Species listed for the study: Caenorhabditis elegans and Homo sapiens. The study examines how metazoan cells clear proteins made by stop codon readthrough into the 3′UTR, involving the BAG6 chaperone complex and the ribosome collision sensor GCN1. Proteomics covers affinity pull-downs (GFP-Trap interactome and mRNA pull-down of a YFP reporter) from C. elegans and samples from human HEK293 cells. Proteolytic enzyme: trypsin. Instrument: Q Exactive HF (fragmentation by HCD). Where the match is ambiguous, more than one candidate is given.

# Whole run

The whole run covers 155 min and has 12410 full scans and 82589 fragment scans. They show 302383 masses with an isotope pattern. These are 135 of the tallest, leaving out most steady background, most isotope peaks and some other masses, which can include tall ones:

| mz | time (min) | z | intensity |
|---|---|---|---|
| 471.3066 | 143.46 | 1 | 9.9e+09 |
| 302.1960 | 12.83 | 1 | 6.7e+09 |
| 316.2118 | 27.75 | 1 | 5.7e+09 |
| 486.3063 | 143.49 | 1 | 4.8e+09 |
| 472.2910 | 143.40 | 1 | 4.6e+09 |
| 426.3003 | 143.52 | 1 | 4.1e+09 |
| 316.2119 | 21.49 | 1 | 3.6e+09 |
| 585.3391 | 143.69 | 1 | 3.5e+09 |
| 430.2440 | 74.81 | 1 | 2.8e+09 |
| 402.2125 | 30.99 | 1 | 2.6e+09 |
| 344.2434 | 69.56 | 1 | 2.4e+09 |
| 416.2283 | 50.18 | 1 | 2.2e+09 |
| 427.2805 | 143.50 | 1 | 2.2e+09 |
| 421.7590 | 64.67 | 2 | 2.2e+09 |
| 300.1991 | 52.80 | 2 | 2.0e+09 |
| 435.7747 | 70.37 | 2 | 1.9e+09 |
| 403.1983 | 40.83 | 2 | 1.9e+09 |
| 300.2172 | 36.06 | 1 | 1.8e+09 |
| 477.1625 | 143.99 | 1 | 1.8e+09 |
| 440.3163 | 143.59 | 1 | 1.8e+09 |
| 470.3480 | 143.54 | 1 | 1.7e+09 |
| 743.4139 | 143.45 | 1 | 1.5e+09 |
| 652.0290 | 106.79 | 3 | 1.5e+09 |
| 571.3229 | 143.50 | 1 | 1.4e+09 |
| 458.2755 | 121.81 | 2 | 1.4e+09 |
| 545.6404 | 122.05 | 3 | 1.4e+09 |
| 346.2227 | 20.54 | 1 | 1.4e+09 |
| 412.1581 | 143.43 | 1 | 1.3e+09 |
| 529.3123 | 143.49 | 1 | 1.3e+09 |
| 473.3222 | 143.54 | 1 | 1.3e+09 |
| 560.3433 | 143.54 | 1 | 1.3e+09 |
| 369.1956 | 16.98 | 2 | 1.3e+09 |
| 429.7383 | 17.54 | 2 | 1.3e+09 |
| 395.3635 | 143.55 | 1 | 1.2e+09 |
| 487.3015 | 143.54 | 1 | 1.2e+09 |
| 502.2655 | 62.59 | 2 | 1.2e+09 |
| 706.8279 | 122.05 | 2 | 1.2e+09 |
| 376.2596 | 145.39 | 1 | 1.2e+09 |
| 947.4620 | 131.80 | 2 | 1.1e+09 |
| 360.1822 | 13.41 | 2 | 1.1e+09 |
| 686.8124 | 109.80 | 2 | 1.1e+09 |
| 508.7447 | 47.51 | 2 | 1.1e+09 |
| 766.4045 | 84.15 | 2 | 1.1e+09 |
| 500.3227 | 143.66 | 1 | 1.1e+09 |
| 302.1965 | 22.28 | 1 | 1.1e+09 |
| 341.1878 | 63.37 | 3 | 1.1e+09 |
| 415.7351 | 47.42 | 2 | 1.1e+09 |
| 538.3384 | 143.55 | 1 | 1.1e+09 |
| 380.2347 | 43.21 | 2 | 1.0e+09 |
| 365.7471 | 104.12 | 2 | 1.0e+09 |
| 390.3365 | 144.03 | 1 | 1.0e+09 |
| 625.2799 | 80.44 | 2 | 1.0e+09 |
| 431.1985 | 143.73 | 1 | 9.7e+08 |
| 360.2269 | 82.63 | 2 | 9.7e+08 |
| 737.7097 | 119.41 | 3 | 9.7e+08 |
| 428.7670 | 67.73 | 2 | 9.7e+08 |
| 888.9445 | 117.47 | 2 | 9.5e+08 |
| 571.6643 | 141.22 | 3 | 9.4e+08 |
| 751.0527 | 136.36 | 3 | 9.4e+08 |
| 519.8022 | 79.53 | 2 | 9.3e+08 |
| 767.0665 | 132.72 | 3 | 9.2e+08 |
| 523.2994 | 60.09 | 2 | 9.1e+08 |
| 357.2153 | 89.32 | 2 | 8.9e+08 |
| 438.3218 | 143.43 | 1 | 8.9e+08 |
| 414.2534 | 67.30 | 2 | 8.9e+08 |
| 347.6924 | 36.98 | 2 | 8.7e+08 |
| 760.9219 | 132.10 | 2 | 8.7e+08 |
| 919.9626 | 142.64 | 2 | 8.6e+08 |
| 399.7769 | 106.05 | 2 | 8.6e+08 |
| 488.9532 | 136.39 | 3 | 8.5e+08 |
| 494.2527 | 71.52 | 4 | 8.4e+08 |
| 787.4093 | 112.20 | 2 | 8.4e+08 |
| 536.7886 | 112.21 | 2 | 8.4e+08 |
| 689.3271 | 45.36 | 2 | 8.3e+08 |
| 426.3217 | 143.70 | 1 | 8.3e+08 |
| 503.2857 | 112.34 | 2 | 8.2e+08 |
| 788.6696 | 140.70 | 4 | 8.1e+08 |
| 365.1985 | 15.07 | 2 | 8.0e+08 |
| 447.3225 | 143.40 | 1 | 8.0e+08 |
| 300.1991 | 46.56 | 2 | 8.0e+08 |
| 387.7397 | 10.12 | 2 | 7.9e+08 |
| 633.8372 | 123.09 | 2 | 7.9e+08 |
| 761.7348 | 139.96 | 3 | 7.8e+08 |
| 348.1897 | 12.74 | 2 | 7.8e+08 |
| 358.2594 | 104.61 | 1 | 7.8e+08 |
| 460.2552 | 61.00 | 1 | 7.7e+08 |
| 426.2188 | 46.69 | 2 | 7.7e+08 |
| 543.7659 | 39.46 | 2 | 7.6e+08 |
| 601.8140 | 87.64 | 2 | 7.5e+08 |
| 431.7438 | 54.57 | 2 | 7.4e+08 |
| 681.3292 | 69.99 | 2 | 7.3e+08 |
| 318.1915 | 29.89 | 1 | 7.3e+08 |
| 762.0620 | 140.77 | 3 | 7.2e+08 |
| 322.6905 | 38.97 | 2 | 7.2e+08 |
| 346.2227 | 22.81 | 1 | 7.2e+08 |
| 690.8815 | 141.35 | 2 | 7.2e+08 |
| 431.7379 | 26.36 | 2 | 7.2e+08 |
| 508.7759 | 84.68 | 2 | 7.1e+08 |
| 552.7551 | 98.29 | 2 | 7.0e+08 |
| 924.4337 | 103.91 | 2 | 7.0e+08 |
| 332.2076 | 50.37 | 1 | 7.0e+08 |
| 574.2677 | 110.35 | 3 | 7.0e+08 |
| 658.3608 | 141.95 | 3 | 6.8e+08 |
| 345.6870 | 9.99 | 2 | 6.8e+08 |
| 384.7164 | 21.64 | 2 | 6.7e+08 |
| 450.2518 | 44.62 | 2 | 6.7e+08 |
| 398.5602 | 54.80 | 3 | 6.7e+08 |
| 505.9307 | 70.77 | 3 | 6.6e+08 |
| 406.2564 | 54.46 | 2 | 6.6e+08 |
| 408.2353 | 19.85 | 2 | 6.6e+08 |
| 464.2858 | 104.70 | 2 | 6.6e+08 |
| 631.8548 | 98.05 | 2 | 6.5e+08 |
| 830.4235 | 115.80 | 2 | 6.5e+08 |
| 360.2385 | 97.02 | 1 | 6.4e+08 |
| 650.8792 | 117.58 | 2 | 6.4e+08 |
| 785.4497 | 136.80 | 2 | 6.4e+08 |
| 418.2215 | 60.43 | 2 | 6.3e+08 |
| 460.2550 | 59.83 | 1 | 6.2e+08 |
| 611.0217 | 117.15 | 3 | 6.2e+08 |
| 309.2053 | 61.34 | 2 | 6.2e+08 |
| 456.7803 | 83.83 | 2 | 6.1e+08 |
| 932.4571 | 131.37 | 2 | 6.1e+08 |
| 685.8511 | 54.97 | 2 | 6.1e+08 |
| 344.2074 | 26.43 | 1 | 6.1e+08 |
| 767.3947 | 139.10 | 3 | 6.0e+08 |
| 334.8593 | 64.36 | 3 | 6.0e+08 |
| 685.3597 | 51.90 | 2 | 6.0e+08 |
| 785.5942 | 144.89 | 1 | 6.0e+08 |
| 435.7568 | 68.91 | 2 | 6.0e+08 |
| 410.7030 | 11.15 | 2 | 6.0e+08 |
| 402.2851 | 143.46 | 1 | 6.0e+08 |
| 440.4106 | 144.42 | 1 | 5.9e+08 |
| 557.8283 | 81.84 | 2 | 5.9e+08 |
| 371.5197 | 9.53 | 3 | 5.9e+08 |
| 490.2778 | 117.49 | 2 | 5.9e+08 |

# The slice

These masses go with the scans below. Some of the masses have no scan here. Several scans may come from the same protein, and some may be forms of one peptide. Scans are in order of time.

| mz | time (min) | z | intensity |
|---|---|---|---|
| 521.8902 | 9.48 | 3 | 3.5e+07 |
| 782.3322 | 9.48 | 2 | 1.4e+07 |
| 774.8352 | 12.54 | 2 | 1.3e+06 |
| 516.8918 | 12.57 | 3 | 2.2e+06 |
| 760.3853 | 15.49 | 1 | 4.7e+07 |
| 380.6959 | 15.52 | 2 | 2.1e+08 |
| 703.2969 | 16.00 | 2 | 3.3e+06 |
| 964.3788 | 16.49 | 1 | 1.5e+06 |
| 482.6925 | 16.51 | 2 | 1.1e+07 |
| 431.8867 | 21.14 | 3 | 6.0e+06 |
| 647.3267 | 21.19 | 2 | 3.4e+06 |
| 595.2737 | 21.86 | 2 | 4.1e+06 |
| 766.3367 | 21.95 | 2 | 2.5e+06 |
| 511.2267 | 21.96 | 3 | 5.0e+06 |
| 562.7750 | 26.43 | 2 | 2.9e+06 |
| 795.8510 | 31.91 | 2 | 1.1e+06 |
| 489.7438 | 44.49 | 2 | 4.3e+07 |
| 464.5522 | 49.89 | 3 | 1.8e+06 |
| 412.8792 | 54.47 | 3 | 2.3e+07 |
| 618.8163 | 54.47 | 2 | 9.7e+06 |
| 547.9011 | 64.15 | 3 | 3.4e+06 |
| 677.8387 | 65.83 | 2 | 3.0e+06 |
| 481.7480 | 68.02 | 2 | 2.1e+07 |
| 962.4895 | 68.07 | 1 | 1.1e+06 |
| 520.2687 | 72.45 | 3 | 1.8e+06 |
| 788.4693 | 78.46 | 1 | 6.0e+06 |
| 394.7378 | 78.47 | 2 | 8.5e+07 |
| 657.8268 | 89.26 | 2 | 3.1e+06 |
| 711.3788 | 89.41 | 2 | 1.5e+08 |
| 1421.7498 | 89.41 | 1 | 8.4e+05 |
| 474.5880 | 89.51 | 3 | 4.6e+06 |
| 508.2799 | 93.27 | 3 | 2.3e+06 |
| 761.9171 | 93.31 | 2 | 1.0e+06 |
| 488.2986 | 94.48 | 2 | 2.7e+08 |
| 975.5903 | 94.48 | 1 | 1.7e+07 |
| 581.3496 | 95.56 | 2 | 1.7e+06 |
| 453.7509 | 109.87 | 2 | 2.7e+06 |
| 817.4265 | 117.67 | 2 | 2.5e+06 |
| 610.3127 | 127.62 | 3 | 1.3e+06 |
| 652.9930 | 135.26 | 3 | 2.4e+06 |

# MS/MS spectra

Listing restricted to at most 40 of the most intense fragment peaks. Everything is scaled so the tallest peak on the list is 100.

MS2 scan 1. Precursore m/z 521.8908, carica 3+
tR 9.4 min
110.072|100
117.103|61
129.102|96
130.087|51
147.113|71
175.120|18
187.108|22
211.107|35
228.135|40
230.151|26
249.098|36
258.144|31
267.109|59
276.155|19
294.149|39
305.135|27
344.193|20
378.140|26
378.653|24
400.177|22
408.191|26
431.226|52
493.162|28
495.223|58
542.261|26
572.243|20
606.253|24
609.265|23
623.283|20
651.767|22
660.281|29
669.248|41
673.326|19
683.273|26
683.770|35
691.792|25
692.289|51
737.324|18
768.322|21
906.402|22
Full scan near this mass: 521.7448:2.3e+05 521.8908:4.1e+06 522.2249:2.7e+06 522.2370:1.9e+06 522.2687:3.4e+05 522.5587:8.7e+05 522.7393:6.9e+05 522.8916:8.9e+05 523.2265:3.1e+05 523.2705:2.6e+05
Peptide matches:
- VQEHDM[+15.9949]ANQSNM[+15.9949]K - 99%
Protein: T20D4.11-like domain-containing protein (CELE_ZK105.1, Q965Z4)
Interpreted peaks:
immonium H 110.072
y1-H2O+ 129.102
y1-NH3+ 130.087
y1+ 147.113
b2-NH3+ 211.107
b2+ 228.135
y2-CH4SO+ 230.151
y2+ 294.149
b5++ 305.135
y3-CH4SO+ 344.193
b6++ 378.653
y3+ 408.191
y4-CH4SO+ 431.226
y4+ 495.223
y5-NH3+ 606.253
b5+ 609.265
y5+ 623.283
y6-CH4SO+ 673.326
y6+ 737.324

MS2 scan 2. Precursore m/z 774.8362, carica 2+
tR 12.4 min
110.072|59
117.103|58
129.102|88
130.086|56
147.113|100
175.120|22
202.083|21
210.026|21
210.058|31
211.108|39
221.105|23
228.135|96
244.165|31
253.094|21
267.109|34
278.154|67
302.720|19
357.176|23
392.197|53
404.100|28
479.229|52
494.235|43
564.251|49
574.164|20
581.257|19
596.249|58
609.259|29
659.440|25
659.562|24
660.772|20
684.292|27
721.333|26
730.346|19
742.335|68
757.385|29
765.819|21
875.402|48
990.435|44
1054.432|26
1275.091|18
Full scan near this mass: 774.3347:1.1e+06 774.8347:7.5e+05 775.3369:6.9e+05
Peptide matches:
- VQEHDM[+15.9949]ANQSNMK at M+1 - 99%
Protein: T20D4.11-like domain-containing protein (CELE_ZK105.1, Q965Z4)
Interpreted peaks:
immonium H 110.072
y1-H2O+ 129.102
y1-NH3+ 130.086
y1+ 147.113
int(SN) 202.083
b2-NH3+ 211.108
b2+ 228.135
int(HD) 253.094
int(EH) 267.109
y2+ 278.154
b3+ 357.176
y3+ 392.197
y4+ 479.229
b4+ 494.235
y10-CH4SO++ 564.251
y10++ 596.249
b5+ 609.259
y11++ 660.772
y6+ 721.333
precursor-CH4SO++ 742.335
precursor-NH3++ 765.819
y8-CH4SO+ 875.402
y9-CH4SO+ 990.435
y9+ 1054.432

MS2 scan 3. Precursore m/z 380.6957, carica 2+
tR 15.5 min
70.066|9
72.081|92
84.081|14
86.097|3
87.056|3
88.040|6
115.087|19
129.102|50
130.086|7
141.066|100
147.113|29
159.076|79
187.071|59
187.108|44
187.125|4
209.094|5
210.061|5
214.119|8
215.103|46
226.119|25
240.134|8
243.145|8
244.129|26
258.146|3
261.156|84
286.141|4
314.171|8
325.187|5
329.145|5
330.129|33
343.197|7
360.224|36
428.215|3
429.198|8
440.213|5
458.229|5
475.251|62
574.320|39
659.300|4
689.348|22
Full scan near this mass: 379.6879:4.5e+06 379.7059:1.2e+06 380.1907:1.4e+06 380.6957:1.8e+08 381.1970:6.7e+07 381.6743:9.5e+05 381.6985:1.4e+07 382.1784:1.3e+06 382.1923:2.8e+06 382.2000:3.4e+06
Peptide matches:
- ADVDVNK - 99%
Protein: Small ribosomal subunit protein uS13 (rps-18, O18240)
Interpreted peaks:
immonium V 72.081
immonium K-NH3 84.081
immonium N 87.056
immonium D 88.040
y1-H2O+ 129.102
y1-NH3+ 130.086
y1+ 147.113
a2+ 159.076
b2+ 187.071
int(DV-CO) 187.108
int(VN) 214.119
int(DV) 215.103
y2-H2O+ 243.145
y2-NH3+ 244.129
a3+ 258.146
y2+ 261.156
b3+ 286.141
int(VDV) 314.171
int(DVN) 329.145
int(DVD) 330.129
y3-NH3+ 343.197
y3+ 360.224
int(VDVN) 428.215
int(DVDV) 429.198
y4-NH3+ 458.229
y4+ 475.251
y5+ 574.320
y6+ 689.348

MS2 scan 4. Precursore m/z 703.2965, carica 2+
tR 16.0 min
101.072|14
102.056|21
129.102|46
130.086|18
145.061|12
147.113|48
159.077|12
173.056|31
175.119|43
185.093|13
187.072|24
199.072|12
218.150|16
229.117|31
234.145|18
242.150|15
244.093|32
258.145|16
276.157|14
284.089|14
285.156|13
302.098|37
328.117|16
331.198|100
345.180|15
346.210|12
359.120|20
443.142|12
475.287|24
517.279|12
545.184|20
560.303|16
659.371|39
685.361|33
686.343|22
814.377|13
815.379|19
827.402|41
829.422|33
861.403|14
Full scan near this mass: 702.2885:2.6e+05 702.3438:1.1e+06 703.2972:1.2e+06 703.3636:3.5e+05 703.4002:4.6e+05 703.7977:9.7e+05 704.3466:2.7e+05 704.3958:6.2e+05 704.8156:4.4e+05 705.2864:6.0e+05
Peptide matches: no peptide assigned

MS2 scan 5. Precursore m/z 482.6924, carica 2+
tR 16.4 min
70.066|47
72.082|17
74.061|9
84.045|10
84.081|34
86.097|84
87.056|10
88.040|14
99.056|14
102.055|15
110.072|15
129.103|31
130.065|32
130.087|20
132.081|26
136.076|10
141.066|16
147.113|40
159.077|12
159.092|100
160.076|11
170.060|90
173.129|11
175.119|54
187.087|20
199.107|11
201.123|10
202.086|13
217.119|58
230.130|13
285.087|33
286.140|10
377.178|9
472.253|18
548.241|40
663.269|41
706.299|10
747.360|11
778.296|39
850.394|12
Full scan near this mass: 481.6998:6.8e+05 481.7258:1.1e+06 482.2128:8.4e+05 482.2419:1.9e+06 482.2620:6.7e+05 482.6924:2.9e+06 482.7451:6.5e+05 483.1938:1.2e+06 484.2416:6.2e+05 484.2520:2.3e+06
Peptide matches:
- WDDGNSDR - 99%
Protein: RNA-binding protein FUS (fust-1, Q18265)
Interpreted peaks:
immonium N 87.056
immonium D 88.040
immonium W 159.092
y1+ 175.119
y3+ 377.178
y5+ 548.241
y6+ 663.269
y7+ 778.296

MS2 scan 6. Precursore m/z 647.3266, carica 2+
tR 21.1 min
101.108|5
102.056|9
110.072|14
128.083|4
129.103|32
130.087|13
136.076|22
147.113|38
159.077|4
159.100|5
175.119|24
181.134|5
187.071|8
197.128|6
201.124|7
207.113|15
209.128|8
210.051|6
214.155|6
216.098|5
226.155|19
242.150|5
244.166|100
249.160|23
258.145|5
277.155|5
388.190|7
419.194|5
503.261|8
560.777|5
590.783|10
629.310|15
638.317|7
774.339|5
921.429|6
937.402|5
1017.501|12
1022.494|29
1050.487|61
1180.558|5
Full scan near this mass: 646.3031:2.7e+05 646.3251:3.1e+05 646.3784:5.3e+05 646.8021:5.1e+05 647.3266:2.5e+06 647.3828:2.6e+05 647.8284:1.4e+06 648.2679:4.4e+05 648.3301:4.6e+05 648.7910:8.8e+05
Peptide matches:
- IYTDRNTGEPK - 99%
Protein: RNA-binding protein FUS (fust-1, Q18265)
Interpreted peaks:
immonium K 101.108
immonium E 102.056
y1-H2O+ 129.103
y1-NH3+ 130.087
immonium Y 136.076
y1+ 147.113
int(TG) 159.077
int(GE) 187.071
int(NT) 216.098
y2-H2O+ 226.155
y2+ 244.166
a2+ 249.160
b2+ 277.155
y10++ 590.783
precursor-H2O++ 638.317
y9+ 1017.501
a9+ 1022.494
b9+ 1050.487
y10+ 1180.558

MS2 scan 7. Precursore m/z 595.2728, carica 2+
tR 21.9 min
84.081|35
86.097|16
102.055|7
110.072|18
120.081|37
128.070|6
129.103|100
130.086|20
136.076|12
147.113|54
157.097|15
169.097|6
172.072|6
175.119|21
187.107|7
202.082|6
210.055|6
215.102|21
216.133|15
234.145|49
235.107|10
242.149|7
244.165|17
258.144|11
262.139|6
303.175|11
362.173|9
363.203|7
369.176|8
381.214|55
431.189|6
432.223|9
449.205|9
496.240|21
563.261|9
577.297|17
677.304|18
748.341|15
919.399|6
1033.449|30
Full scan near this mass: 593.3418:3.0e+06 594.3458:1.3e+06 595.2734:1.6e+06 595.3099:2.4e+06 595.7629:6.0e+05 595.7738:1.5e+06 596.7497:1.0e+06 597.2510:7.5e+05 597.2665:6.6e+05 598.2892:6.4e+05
Peptide matches:
- GVGGGNANMEQR - 99%
Protein: RNA-binding protein FUS (fust-1, Q18265)
Interpreted peaks:
immonium E 102.055
a2+ 129.103
b2+ 157.097
int(GGG) 172.072
y1+ 175.119
y2+ 303.175
y3+ 432.223
y4+ 563.261
y5+ 677.304
y6+ 748.341
y8+ 919.399
y10+ 1033.449

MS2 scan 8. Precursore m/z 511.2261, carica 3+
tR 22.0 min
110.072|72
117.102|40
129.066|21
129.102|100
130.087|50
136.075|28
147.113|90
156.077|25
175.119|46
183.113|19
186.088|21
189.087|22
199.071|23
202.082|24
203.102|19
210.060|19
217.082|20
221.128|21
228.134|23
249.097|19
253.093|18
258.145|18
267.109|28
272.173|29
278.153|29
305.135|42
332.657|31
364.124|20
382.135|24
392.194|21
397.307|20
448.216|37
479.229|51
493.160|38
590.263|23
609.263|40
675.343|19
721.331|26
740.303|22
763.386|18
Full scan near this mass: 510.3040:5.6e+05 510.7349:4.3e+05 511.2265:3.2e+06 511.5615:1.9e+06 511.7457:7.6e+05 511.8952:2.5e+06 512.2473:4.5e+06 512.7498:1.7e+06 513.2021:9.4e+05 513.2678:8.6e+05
Against scan 1, this peptide measures about 31.99 Da lighter. Recurring here: scan 1's b2+, b5+, b5++ and y1+.
Peptide matches:
- VQEHDMANQSNMK - 99%
Protein: T20D4.11-like domain-containing protein (CELE_ZK105.1, Q965Z4)
Interpreted peaks:
immonium H 110.072
y1-H2O+ 129.102
y1-NH3+ 130.087
y1+ 147.113
b2+ 228.134
y2+ 278.153
b5++ 305.135
int(EHD-H2O) 364.124
int(EHD) 382.135
y3+ 392.194
y4+ 479.229
y5-NH3+ 590.263
b5+ 609.263
y6+ 721.331
b6+ 740.303

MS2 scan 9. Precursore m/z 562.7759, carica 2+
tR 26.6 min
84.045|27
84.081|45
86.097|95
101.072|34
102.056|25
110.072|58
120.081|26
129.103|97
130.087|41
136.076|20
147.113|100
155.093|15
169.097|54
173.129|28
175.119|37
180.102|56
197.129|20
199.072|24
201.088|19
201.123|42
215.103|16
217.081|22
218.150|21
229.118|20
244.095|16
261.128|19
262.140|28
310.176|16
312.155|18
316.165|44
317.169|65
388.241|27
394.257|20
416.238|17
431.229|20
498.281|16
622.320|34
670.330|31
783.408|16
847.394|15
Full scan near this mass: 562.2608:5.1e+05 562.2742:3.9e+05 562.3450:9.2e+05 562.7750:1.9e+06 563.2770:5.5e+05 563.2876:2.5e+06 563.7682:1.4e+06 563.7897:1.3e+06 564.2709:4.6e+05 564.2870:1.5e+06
Peptide matches:
- IM[+15.9949]QNPSQYK - 99%
Protein: Small ribosomal subunit protein uS13 (rps-18, O18240)
Interpreted peaks:
immonium Q-NH3 84.045
immonium K-NH3 84.081
immonium L/I 86.097
immonium Q 101.072
y1-H2O+ 129.103
y1-NH3+ 130.087
immonium Y 136.076
y1+ 147.113
b2-CH4SO+ 197.129
b2+ 261.128
y2+ 310.176
y5+ 622.320
y7-NH3+ 847.394

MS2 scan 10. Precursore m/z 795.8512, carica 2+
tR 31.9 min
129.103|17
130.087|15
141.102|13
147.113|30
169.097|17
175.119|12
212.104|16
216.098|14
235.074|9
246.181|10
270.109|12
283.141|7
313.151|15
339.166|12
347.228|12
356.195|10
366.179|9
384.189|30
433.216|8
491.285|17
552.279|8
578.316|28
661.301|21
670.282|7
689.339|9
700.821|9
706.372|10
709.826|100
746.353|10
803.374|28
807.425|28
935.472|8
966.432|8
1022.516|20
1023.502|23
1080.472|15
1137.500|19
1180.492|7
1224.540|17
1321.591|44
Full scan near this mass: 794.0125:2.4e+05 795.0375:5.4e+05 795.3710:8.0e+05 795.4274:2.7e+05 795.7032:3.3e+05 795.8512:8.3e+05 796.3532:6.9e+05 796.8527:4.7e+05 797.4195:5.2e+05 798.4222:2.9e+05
Peptide matches:
- DGPPSGGGYGGGGAASGNR - 99%
Protein: RNA-binding protein FUS (fust-1, Q18265)
Interpreted peaks:
y1+ 175.119
int(ASG) 216.098
b3+ 270.109
int(GPPS) 339.166
y4+ 433.216
y16++ 661.301
y8+ 689.339
y17-H2O++ 700.821
y17++ 709.826
y9+ 746.353
y10+ 803.374
y11+ 966.432
y13+ 1080.472
y14+ 1137.500
y15+ 1224.540
y16+ 1321.591

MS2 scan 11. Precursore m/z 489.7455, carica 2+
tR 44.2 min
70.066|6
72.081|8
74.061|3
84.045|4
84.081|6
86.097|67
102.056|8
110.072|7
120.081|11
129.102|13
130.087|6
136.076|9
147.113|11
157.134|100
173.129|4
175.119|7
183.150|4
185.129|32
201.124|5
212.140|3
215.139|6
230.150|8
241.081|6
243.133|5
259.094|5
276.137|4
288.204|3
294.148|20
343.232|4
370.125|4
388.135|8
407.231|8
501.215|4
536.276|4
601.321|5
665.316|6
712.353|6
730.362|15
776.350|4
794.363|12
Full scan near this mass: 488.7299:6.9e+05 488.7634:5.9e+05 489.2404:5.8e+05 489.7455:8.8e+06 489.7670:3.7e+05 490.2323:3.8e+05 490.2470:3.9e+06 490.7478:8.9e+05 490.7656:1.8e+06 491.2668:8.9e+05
Peptide matches:
- ALEEEIM[+15.9949]K - 99%
Protein: NADH dehydrogenase [ubiquinone] 1 alpha subcomplex subunit 13 (ndua-13, O44955)
Interpreted peaks:
immonium E-H2O 84.045
immonium K-NH3 84.081
immonium L/I 86.097
immonium E 102.056
y1-H2O+ 129.102
y1-NH3+ 130.087
y1+ 147.113
a2+ 157.134
b2+ 185.129
int(LE-CO) 215.139
y2-CH4SO+ 230.150
int(EE-H2O) 241.081
int(LE) 243.133
int(EE) 259.094
y2-H2O+ 276.137
y2+ 294.148
y3-CH4SO+ 343.232
int(EEE-H2O) 370.125
int(EEE) 388.135
y3+ 407.231
y4+ 536.276
y5-CH4SO+ 601.321
y5+ 665.316
y6-CH4SO+ 730.362
y6-H2O+ 776.350
y6+ 794.363

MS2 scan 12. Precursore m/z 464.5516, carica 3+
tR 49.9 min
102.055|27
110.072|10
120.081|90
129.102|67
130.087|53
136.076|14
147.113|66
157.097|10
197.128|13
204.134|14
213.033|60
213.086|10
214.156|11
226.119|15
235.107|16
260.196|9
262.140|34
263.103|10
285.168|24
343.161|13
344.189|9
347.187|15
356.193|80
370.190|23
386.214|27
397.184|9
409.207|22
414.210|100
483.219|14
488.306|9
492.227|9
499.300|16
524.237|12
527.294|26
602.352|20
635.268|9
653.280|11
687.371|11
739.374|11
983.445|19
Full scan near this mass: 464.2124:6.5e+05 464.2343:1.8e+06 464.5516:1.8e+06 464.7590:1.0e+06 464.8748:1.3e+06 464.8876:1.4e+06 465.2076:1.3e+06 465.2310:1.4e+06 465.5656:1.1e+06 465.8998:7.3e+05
Peptide matches:
- RAGELT[-18.0106]EEDFDK - 60%
- RAGELTE[-18.0106]EDFDK - 30%
Protein: Small ribosomal subunit protein uS13 (rps-18, O18240)
Interpreted peaks (best match):
immonium E 102.055
immonium F 120.081
y1-H2O+ 129.102
y1-NH3+ 130.087
y1+ 147.113
int(LT[-18.0106]) 197.128
int(T[-18.0106]E) 213.086
int(DF-CO) 235.107
y2+ 262.140
int(DF) 263.103
b3+ 285.168
b7++ 370.190
a4+ 386.214
b4-NH3+ 397.184
y3+ 409.207
b4+ 414.210
b9-H2O++ 483.219
b9++ 492.227
a5+ 499.300
y4+ 524.237
b5+ 527.294
y5-H2O+ 635.268
y5+ 653.280
b7+ 739.374
b9+ 983.445

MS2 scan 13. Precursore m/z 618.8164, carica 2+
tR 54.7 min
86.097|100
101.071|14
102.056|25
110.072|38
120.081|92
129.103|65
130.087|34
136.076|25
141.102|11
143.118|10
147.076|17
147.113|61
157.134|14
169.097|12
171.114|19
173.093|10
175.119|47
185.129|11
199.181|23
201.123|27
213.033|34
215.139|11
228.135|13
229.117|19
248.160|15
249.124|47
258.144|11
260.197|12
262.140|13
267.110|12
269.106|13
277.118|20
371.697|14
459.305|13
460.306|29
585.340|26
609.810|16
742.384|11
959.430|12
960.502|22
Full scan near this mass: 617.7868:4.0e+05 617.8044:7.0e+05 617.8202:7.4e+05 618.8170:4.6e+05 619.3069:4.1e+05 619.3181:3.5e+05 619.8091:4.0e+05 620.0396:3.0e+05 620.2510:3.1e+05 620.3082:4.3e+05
Peptide matches:
- EFGSDGRVELK - 90%
Protein: RNA-binding protein FUS (fust-1, Q18265)
Interpreted peaks:
immonium L/I 86.097
a1+ 102.056
immonium F 120.081
y1-H2O+ 129.103
y1-NH3+ 130.087
y1+ 147.113
int(VE-CO) 201.123
int(VE) 229.117
a2+ 249.124
y2+ 260.197
b2+ 277.118
precursor-H2O++ 609.810
b9-H2O+ 959.430
y9+ 960.502

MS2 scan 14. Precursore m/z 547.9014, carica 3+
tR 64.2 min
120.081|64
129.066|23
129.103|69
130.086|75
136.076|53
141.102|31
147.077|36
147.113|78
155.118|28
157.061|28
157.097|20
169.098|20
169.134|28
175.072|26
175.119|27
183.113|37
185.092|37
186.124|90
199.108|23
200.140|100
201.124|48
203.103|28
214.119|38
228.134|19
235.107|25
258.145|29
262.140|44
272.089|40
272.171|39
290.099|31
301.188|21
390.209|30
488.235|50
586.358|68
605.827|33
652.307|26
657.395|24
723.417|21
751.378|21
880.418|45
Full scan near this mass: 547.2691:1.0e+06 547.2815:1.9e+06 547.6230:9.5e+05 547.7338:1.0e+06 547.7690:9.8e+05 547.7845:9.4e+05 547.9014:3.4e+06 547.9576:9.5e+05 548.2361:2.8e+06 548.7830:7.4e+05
Peptide matches:
- NINDEDYAHFM[+15.9949]EK - 60%
Protein: MTOR-associated protein MEAK7 (eak-7, Q21342), if the peptide is right
Interpreted peaks:
immonium F 120.081
y1-H2O+ 129.103
y1-NH3+ 130.086
immonium Y 136.076
y1+ 147.113
a2+ 200.140
b2+ 228.134
y2-H2O+ 258.145

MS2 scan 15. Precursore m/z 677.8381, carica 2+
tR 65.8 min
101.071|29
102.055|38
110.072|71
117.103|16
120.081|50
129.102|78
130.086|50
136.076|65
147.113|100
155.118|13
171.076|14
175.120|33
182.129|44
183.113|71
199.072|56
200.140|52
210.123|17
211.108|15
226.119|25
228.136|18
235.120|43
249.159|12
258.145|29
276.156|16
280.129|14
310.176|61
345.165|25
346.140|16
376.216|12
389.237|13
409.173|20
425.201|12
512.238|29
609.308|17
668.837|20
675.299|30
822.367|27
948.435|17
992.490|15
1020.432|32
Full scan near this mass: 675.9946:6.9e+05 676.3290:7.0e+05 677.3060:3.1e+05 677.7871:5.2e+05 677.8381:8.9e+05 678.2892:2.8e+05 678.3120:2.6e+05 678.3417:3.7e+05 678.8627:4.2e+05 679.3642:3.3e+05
Peptide matches:
- HPQMTEIELEK - 99%
Protein: Major facilitator superfamily (MFS) profile domain-containing protein (CELE_Y15E3A.4, Q9U2R3)
Interpreted peaks:
immonium Q 101.071
immonium E 102.055
immonium H 110.072
y1-H2O+ 129.102
y1-NH3+ 130.086
y1+ 147.113
b2+ 235.120
y2-H2O+ 258.145
y2+ 276.156
b3-H2O+ 345.165
y3+ 389.237
y10++ 609.308
precursor-H2O++ 668.837
b8-H2O+ 948.435
y8+ 992.490

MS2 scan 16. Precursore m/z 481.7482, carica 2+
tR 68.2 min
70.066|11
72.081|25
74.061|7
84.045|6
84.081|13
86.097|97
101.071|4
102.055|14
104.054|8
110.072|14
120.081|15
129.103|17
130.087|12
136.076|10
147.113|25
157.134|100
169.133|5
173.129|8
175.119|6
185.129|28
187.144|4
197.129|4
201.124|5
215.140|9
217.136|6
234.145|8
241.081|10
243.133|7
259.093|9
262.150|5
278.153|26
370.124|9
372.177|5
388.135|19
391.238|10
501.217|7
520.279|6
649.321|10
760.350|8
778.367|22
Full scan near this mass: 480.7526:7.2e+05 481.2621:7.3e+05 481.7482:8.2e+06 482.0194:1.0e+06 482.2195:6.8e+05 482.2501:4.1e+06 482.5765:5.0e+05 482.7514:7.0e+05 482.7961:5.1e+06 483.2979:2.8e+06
Relative to scan 11, this peptide measures about 15.99 Da lighter. The peaks in common include that scan's b2+ and y1+. Moved by the same mass: scan 11's y2+ to 278.153, y3+ to 391.238, y4+ to 520.279, y5+ to 649.321, y6+ to 778.367.
Peptide matches:
- ALEEEIMK - 99%
Protein: NADH dehydrogenase [ubiquinone] 1 alpha subcomplex subunit 13 (ndua-13, O44955)
Interpreted peaks:
immonium E-H2O 84.045
immonium K-NH3 84.081
immonium L/I 86.097
immonium E 102.055
immonium M 104.054
y1-H2O+ 129.103
y1-NH3+ 130.087
y1+ 147.113
a2+ 157.134
b2+ 185.129
int(LE-CO) 215.140
int(EE-H2O) 241.081
int(LE) 243.133
int(EE) 259.093
y2+ 278.153
int(EEE-H2O) 370.124
int(LEE) 372.177
int(EEE) 388.135
y3+ 391.238
int(LEEE) 501.217
y4+ 520.279
y5+ 649.321
y6-H2O+ 760.350
y6+ 778.367

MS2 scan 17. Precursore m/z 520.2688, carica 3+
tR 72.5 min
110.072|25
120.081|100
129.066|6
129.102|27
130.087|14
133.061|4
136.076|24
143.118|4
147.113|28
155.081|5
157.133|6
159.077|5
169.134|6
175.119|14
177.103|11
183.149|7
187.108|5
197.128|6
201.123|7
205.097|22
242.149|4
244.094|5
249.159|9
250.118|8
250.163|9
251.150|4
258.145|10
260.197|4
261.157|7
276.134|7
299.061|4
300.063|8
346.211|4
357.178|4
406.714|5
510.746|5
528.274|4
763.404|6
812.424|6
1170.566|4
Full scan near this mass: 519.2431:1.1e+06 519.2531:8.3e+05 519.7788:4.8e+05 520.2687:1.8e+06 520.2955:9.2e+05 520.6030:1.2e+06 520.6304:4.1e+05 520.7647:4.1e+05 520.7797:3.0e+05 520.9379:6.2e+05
Peptide matches:
- FGALDATAHESIAQK - 99%
Protein: protein disulfide-isomerase (CELE_Y49E10.4, Q9XTU8)
Interpreted peaks:
immonium H 110.072
immonium F 120.081
int(GA) 129.066
y1-H2O+ 129.102
y1-NH3+ 130.087
y1+ 147.113
a2+ 177.103
int(SI) 201.123
b2+ 205.097
int(GAL) 242.149
y2-NH3+ 258.145
b3+ 276.134
y3+ 346.211
int(GALD) 357.178
y7++ 406.714
y10++ 528.274
y7+ 812.424
y11+ 1170.566

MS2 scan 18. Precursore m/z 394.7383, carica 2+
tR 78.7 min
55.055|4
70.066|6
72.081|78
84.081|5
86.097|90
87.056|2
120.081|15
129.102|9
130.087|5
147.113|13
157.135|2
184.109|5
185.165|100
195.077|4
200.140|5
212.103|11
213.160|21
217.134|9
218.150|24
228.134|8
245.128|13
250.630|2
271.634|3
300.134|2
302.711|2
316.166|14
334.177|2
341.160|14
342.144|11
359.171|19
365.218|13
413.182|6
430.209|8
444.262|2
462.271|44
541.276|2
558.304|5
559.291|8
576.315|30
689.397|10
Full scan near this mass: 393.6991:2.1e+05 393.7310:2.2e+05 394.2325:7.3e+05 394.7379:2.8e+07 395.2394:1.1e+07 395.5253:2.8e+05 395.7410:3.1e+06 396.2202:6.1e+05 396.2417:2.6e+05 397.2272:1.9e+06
Peptide matches:
- VINPFAK - 99%
Protein: T20D4.11-like domain-containing protein (CELE_ZK105.1, Q965Z4)
Interpreted peaks:
immonium P 70.066
immonium V 72.081
immonium K-NH3 84.081
immonium L/I 86.097
immonium N 87.056
immonium F 120.081
y1-H2O+ 129.102
y1-NH3+ 130.087
y1+ 147.113
int(NP-CO) 184.109
a2+ 185.165
y2-H2O+ 200.140
int(NP) 212.103
b2+ 213.160
int(PF-CO) 217.134
y2+ 218.150
int(IN) 228.134
int(PF) 245.128
int(PFA) 316.166
int(NPF) 359.171
y3+ 365.218
int(NPFA) 430.209
y4-H2O+ 444.262
y4+ 462.271
y5-NH3+ 559.291
y5+ 576.315
y6+ 689.397

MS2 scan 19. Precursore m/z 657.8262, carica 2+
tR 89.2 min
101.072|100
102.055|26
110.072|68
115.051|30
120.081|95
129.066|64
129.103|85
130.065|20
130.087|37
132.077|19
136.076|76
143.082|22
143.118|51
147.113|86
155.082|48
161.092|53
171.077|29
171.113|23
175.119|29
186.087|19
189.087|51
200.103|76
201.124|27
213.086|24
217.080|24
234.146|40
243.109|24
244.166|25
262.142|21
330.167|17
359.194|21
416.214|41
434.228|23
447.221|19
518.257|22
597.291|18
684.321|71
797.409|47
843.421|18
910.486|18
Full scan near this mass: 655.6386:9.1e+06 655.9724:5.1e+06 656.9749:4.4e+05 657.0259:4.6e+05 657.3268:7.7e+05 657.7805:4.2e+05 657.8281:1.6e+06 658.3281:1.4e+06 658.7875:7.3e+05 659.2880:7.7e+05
Peptide matches:
- TSTDLISYAESK - 99%
Protein: protein disulfide-isomerase (CELE_Y49E10.4, Q9XTU8)
Interpreted peaks:
immonium E 102.055
y1-H2O+ 129.103
y1-NH3+ 130.087
immonium Y 136.076
y1+ 147.113
a2+ 161.092
b2-H2O+ 171.077
b2+ 189.087
y2+ 234.146
a3+ 262.142
int(TDL) 330.167
y4-H2O+ 416.214
y4+ 434.228
y5+ 597.291
y6+ 684.321
y7+ 797.409
y8+ 910.486
Probably co-isolated: GAAVFESVHGTAPDIAGQDK, 3+, precursor 657.33. Ions: b2+ 129.066, b3+ 200.103, y4+ 447.221, y5+ 518.257, y8+ 843.421

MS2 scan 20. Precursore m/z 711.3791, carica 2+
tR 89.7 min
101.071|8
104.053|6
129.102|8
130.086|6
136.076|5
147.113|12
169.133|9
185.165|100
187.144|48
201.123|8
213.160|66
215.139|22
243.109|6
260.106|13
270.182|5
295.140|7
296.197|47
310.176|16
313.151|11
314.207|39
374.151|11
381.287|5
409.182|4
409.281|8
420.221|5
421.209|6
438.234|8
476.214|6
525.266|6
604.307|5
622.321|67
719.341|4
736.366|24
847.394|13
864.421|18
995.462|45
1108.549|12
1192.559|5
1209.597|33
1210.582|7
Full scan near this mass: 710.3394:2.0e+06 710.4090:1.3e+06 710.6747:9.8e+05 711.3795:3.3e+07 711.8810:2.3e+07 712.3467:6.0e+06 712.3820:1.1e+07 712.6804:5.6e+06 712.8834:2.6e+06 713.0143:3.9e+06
Against scan 9, the neutral mass is about 297.21 Da heavier. Shared peaks include that scan's y1+, y2+ and y5+.
Peptide matches:
- IVTIMQNPSQYK - 99%
Protein: Small ribosomal subunit protein uS13 (rps-18, O18240)
Interpreted peaks:
immonium Q 101.071
immonium M 104.053
y1-H2O+ 129.102
y1-NH3+ 130.086
immonium Y 136.076
y1+ 147.113
a2+ 185.165
int(TI-CO) 187.144
int(VT) 201.123
b2+ 213.160
int(TI) 215.139
int(QN) 243.109
int(MQ) 260.106
int(PSQ-H2O) 295.140
b3-H2O+ 296.197
y2+ 310.176
int(PSQ) 313.151
b3+ 314.207
int(MQN) 374.151
b4-H2O+ 409.281
y3-H2O+ 420.221
y3-NH3+ 421.209
y3+ 438.234
int(PSQY) 476.214
y4+ 525.266
y5-H2O+ 604.307
y5+ 622.321
y6-NH3+ 719.341
y6+ 736.366
y7-NH3+ 847.394
y7+ 864.421
y8+ 995.462
y9+ 1108.549
y10-NH3+ 1192.559
y10+ 1209.597

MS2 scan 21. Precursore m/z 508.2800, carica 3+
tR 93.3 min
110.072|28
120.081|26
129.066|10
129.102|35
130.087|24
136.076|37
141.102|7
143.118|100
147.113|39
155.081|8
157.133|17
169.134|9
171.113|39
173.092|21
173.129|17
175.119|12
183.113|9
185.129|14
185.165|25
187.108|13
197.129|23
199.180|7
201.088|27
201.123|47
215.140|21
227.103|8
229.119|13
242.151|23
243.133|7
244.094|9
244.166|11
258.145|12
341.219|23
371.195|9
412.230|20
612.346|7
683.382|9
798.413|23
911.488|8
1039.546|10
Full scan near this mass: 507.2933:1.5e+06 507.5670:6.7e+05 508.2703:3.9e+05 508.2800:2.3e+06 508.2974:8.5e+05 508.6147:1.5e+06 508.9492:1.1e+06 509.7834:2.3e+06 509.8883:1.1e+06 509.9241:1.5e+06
Peptide matches:
- GIAEIGAIDATVHQK - 99%
Protein: protein disulfide-isomerase (CELE_Y49E10.4, Q9XTU8)
Interpreted peaks:
immonium H 110.072
int(GA) 129.066
y1-H2O+ 129.102
y1-NH3+ 130.087
a2+ 143.118
y1+ 147.113
int(AT-H2O) 155.081
int(IA-CO) 157.133
b2+ 171.113
int(AT) 173.092
int(TV-CO) 173.129
int(TV-H2O) 183.113
int(IA) 185.129
int(AE) 201.088
int(TV) 201.123
int(EI-CO) 215.140
int(ID) 229.119
b3+ 242.151
int(EI) 243.133
y2-NH3+ 258.145
b4+ 371.195
y3+ 412.230
b7+ 612.346
y6+ 683.382
y7+ 798.413
b10+ 911.488
y10+ 1039.546

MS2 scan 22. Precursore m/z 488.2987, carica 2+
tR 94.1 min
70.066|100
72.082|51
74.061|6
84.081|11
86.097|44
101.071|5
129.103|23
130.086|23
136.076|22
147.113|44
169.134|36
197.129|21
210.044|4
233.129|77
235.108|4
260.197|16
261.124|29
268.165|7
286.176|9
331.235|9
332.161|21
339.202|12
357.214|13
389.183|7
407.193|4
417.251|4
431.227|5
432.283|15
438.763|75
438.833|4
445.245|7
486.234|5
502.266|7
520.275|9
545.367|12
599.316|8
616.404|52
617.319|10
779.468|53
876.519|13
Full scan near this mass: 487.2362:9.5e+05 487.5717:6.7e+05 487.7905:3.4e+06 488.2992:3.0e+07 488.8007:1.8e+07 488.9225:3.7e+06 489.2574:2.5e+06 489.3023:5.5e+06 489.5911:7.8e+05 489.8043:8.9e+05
Peptide matches:
- VPYALTAIK - 99%
Protein: Small ribosomal subunit protein uS13 (rps-18, O18240)
Interpreted peaks:
immonium P 70.066
immonium V 72.082
immonium T 74.061
immonium K-NH3 84.081
immonium L/I 86.097
y1-H2O+ 129.103
y1-NH3+ 130.086
immonium Y 136.076
y1+ 147.113
a2+ 169.134
b2+ 197.129
int(PY-CO) 233.129
int(YA) 235.108
y2+ 260.197
int(PY) 261.124
int(ALT-H2O) 268.165
int(ALT) 286.176
y3+ 331.235
int(PYA) 332.161
int(ALTA) 357.214
b4+ 431.227
y4+ 432.283
y8++ 438.763
int(PYAL) 445.245
y5+ 545.367
y6+ 616.404
y7+ 779.468
y8+ 876.519

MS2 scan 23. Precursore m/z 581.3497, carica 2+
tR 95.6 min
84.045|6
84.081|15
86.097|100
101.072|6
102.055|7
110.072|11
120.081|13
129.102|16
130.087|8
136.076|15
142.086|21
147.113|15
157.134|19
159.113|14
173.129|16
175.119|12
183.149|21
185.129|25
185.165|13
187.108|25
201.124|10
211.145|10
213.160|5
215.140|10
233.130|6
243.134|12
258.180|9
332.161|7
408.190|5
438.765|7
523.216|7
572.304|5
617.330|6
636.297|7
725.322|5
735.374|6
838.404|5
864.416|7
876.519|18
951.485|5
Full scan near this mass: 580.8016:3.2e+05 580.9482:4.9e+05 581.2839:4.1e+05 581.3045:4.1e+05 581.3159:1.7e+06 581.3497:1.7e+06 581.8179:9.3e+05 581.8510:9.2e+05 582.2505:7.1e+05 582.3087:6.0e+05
Peptide matches:
- K[+58.0055]VPYALTAIK - 40%
Protein: Small ribosomal subunit protein uS13 (rps-18, O18240), if the peptide is right
Interpreted peaks:
immonium K-NH3 84.081
immonium L/I 86.097
y1-H2O+ 129.102
y1-NH3+ 130.087
immonium Y 136.076
y1+ 147.113
a1+ 159.113
a2+ 258.180
int(PYA) 332.161
y8++ 438.765
b5+ 617.330
y8+ 876.519

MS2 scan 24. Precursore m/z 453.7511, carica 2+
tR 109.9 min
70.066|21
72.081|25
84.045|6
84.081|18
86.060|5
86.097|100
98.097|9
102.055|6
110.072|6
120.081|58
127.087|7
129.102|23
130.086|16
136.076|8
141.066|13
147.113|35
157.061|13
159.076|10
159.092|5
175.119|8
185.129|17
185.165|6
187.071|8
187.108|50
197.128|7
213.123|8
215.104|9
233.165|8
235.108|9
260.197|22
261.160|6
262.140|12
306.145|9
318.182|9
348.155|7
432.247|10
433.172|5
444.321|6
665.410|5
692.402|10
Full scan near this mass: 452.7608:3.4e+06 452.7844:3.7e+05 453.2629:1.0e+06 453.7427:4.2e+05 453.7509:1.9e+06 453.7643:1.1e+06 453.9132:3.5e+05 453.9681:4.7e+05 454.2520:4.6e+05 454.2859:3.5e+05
Peptide matches:
- ADFEALLK - 99%
Protein: Hum-2 (Q17383)
Interpreted peaks:
immonium E-H2O 84.045
immonium K-NH3 84.081
immonium L/I 86.097
immonium E 102.055
immonium F 120.081
y1-H2O+ 129.102
y1-NH3+ 130.086
y1+ 147.113
a2+ 159.076
int(AL) 185.129
b2+ 187.071
y2+ 260.197
a3+ 306.145
int(FEA) 348.155
y4+ 444.321

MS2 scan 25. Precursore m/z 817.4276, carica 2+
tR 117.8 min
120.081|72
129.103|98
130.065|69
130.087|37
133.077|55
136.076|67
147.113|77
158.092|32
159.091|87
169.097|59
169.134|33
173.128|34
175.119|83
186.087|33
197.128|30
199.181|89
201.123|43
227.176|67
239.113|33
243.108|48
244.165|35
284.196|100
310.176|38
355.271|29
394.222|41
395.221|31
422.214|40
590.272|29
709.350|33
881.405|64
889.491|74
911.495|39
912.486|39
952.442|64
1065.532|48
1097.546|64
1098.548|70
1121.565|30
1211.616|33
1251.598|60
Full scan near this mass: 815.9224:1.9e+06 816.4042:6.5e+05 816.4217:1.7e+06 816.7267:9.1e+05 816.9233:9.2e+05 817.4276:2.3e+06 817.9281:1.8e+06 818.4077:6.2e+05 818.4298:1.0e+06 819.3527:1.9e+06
Peptide matches:
- LLGVGELAGDNGEVYK - 99%
Protein: Tumor protein p53-inducible protein 11 (CELE_Y9C12A.1, Q9N4P4)
Interpreted peaks:
y1-H2O+ 129.103
y1-NH3+ 130.087
immonium Y 136.076
y1+ 147.113
a2+ 199.181
b2+ 227.176
b3+ 284.196
y2+ 310.176
y6+ 709.350
y8+ 881.405
y9+ 952.442
y10+ 1065.532
y12+ 1251.598

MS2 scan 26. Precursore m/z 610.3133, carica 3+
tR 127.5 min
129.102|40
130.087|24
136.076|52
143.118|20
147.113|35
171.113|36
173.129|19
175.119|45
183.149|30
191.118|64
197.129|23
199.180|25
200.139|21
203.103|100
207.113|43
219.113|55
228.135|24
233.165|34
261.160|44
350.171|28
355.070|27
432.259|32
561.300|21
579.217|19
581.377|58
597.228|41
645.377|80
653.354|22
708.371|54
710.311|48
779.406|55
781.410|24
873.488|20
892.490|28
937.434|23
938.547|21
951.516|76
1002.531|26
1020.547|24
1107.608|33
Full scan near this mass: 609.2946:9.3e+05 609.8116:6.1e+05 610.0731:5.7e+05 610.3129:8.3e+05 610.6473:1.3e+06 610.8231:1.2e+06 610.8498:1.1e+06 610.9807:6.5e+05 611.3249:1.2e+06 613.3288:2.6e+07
Peptide matches:
- EHDSQIVQIAFESGLR - 99%
Protein: Regulation of longevity by E3 ubiquitin-protein ligase (rle-1, O45962)
Interpreted peaks:
y1+ 175.119
y4+ 432.259
y5+ 561.300
b5-H2O+ 579.217
b5+ 597.228
y6+ 708.371
b6+ 710.311
y7+ 779.406
y8+ 892.490
b8+ 937.434
y9-H2O+ 1002.531
y9+ 1020.547

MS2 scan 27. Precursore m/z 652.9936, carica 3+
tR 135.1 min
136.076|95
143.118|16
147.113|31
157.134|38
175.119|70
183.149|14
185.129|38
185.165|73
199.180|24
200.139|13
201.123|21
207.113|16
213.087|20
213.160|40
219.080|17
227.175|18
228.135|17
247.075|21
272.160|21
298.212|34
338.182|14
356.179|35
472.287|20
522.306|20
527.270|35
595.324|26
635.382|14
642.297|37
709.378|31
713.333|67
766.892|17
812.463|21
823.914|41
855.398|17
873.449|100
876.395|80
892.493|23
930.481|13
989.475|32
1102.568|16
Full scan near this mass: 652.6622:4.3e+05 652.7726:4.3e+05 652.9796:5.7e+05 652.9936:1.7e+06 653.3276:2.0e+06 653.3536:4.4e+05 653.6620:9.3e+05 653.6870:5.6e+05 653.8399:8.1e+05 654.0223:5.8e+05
Peptide matches:
- IGPDQWSALLYADQSHR - 90%
Protein: Regulation of longevity by E3 ubiquitin-protein ligase (rle-1, O45962)
Interpreted peaks:
immonium Y 136.076
a2+ 143.118
y1+ 175.119
int(SAL) 272.160
int(ALL) 298.212
y4+ 527.270
y5+ 642.297
y6+ 713.333
b8+ 855.398
y7+ 876.395
y8+ 989.475
y9+ 1102.568

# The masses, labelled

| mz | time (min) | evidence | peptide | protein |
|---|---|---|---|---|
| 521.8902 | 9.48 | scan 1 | VQEHDM[+15.9949]ANQSNM[+15.9949]K | T20D4.11-like domain-containing protein (Q965Z4) |
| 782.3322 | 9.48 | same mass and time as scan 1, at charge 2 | VQEHDM[+15.9949]ANQSNM[+15.9949]K | T20D4.11-like domain-containing protein (Q965Z4) |
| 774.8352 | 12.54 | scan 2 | VQEHDM[+15.9949]ANQSNMK at M+1 | T20D4.11-like domain-containing protein (Q965Z4) |
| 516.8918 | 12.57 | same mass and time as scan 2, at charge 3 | VQEHDM[+15.9949]ANQSNMK at M+1 | T20D4.11-like domain-containing protein (Q965Z4) |
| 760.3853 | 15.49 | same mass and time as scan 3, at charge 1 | ADVDVNK | rps-18 |
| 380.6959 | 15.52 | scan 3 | ADVDVNK | rps-18 |
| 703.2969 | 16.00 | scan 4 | unknown | - |
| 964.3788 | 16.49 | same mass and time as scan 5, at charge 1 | WDDGNSDR | fust-1 |
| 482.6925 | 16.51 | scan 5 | WDDGNSDR | fust-1 |
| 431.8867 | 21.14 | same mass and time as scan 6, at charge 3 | IYTDRNTGEPK | fust-1 |
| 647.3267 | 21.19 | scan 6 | IYTDRNTGEPK | fust-1 |
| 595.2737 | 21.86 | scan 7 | GVGGGNANMEQR | fust-1 |
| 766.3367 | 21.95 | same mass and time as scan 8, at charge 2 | VQEHDMANQSNMK | T20D4.11-like domain-containing protein (Q965Z4) |
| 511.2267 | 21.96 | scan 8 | VQEHDMANQSNMK | T20D4.11-like domain-containing protein (Q965Z4) |
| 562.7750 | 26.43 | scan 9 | IM[+15.9949]QNPSQYK | rps-18 |
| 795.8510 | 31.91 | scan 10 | DGPPSGGGYGGGGAASGNR | fust-1 |
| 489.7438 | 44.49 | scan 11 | ALEEEIM[+15.9949]K | ndua-13 |
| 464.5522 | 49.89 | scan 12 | RAGELT[-18.0106]EEDFDK (site uncertain) | rps-18 |
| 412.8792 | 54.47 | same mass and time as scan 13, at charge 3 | EFGSDGRVELK | fust-1 |
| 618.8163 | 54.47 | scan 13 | EFGSDGRVELK | fust-1 |
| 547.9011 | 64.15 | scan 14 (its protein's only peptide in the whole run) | NINDEDYAHFM[+15.9949]EK (uncertain) | eak-7, if the peptide is right (rests on one peptide) |
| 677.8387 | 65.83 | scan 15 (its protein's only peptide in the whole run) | HPQMTEIELEK | Major facilitator superfamily (MFS) profile domain-containing protein (Q9U2R3) (rests on one peptide) |
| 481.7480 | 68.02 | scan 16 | ALEEEIMK | ndua-13 |
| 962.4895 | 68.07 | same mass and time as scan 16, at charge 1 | ALEEEIMK | ndua-13 |
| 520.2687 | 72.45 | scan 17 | FGALDATAHESIAQK | protein disulfide-isomerase (Q9XTU8) |
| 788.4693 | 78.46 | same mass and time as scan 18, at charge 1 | VINPFAK | T20D4.11-like domain-containing protein (Q965Z4) |
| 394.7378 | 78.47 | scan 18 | VINPFAK | T20D4.11-like domain-containing protein (Q965Z4) |
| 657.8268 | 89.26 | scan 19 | TSTDLISYAESK | protein disulfide-isomerase (Q9XTU8) |
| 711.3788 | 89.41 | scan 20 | IVTIMQNPSQYK | rps-18 |
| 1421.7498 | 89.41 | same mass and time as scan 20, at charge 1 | IVTIMQNPSQYK | rps-18 |
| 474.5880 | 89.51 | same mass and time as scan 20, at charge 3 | IVTIMQNPSQYK | rps-18 |
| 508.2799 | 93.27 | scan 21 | GIAEIGAIDATVHQK | protein disulfide-isomerase (Q9XTU8) |
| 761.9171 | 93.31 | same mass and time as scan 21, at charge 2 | GIAEIGAIDATVHQK | protein disulfide-isomerase (Q9XTU8) |
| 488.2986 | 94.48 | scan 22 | VPYALTAIK | rps-18 |
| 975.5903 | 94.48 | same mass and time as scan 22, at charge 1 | VPYALTAIK | rps-18 |
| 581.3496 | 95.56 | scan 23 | K[+58.0055]VPYALTAIK (only a guess) | rps-18, if the peptide is right |
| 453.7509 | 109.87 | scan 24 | ADFEALLK | Hum-2 (Q17383) |
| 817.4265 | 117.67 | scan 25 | LLGVGELAGDNGEVYK | Tumor protein p53-inducible protein 11 (Q9N4P4) |
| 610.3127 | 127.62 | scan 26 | EHDSQIVQIAFESGLR | rle-1 |
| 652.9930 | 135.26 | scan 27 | IGPDQWSALLYADQSHR | rle-1 |

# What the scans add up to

- Scans 1, 2, 8 and 18: 2 peptides of T20D4.11-like domain-containing protein (CELE_ZK105.1, Q965Z4). These scans cover residues 55-67 and 173-179 of its 186 residues.
- Scans 3, 9, 12, 20 and 22: 5 peptides of Small ribosomal subunit protein uS13 (rps-18, O18240). These scans cover residues 26-34 and 48-78 of its 154 residues. Scan 23 may belong here too.
- Scans 5, 6, 7, 10 and 13: 5 peptides of RNA-binding protein FUS (fust-1, Q18265). These scans cover residues 145-152, 171-200, 238-248 and 385-396 of its 448 residues.
- Scans 17, 19 and 21: 3 peptides of protein disulfide-isomerase (CELE_Y49E10.4, Q9XTU8). These scans cover residues 73-87, 207-221 and 251-262 of its 436 residues.
- Scans 26 and 27: 2 peptides of Regulation of longevity by E3 ubiquitin-protein ligase (rle-1, O45962). These scans cover residues 277-309 of its 952 residues.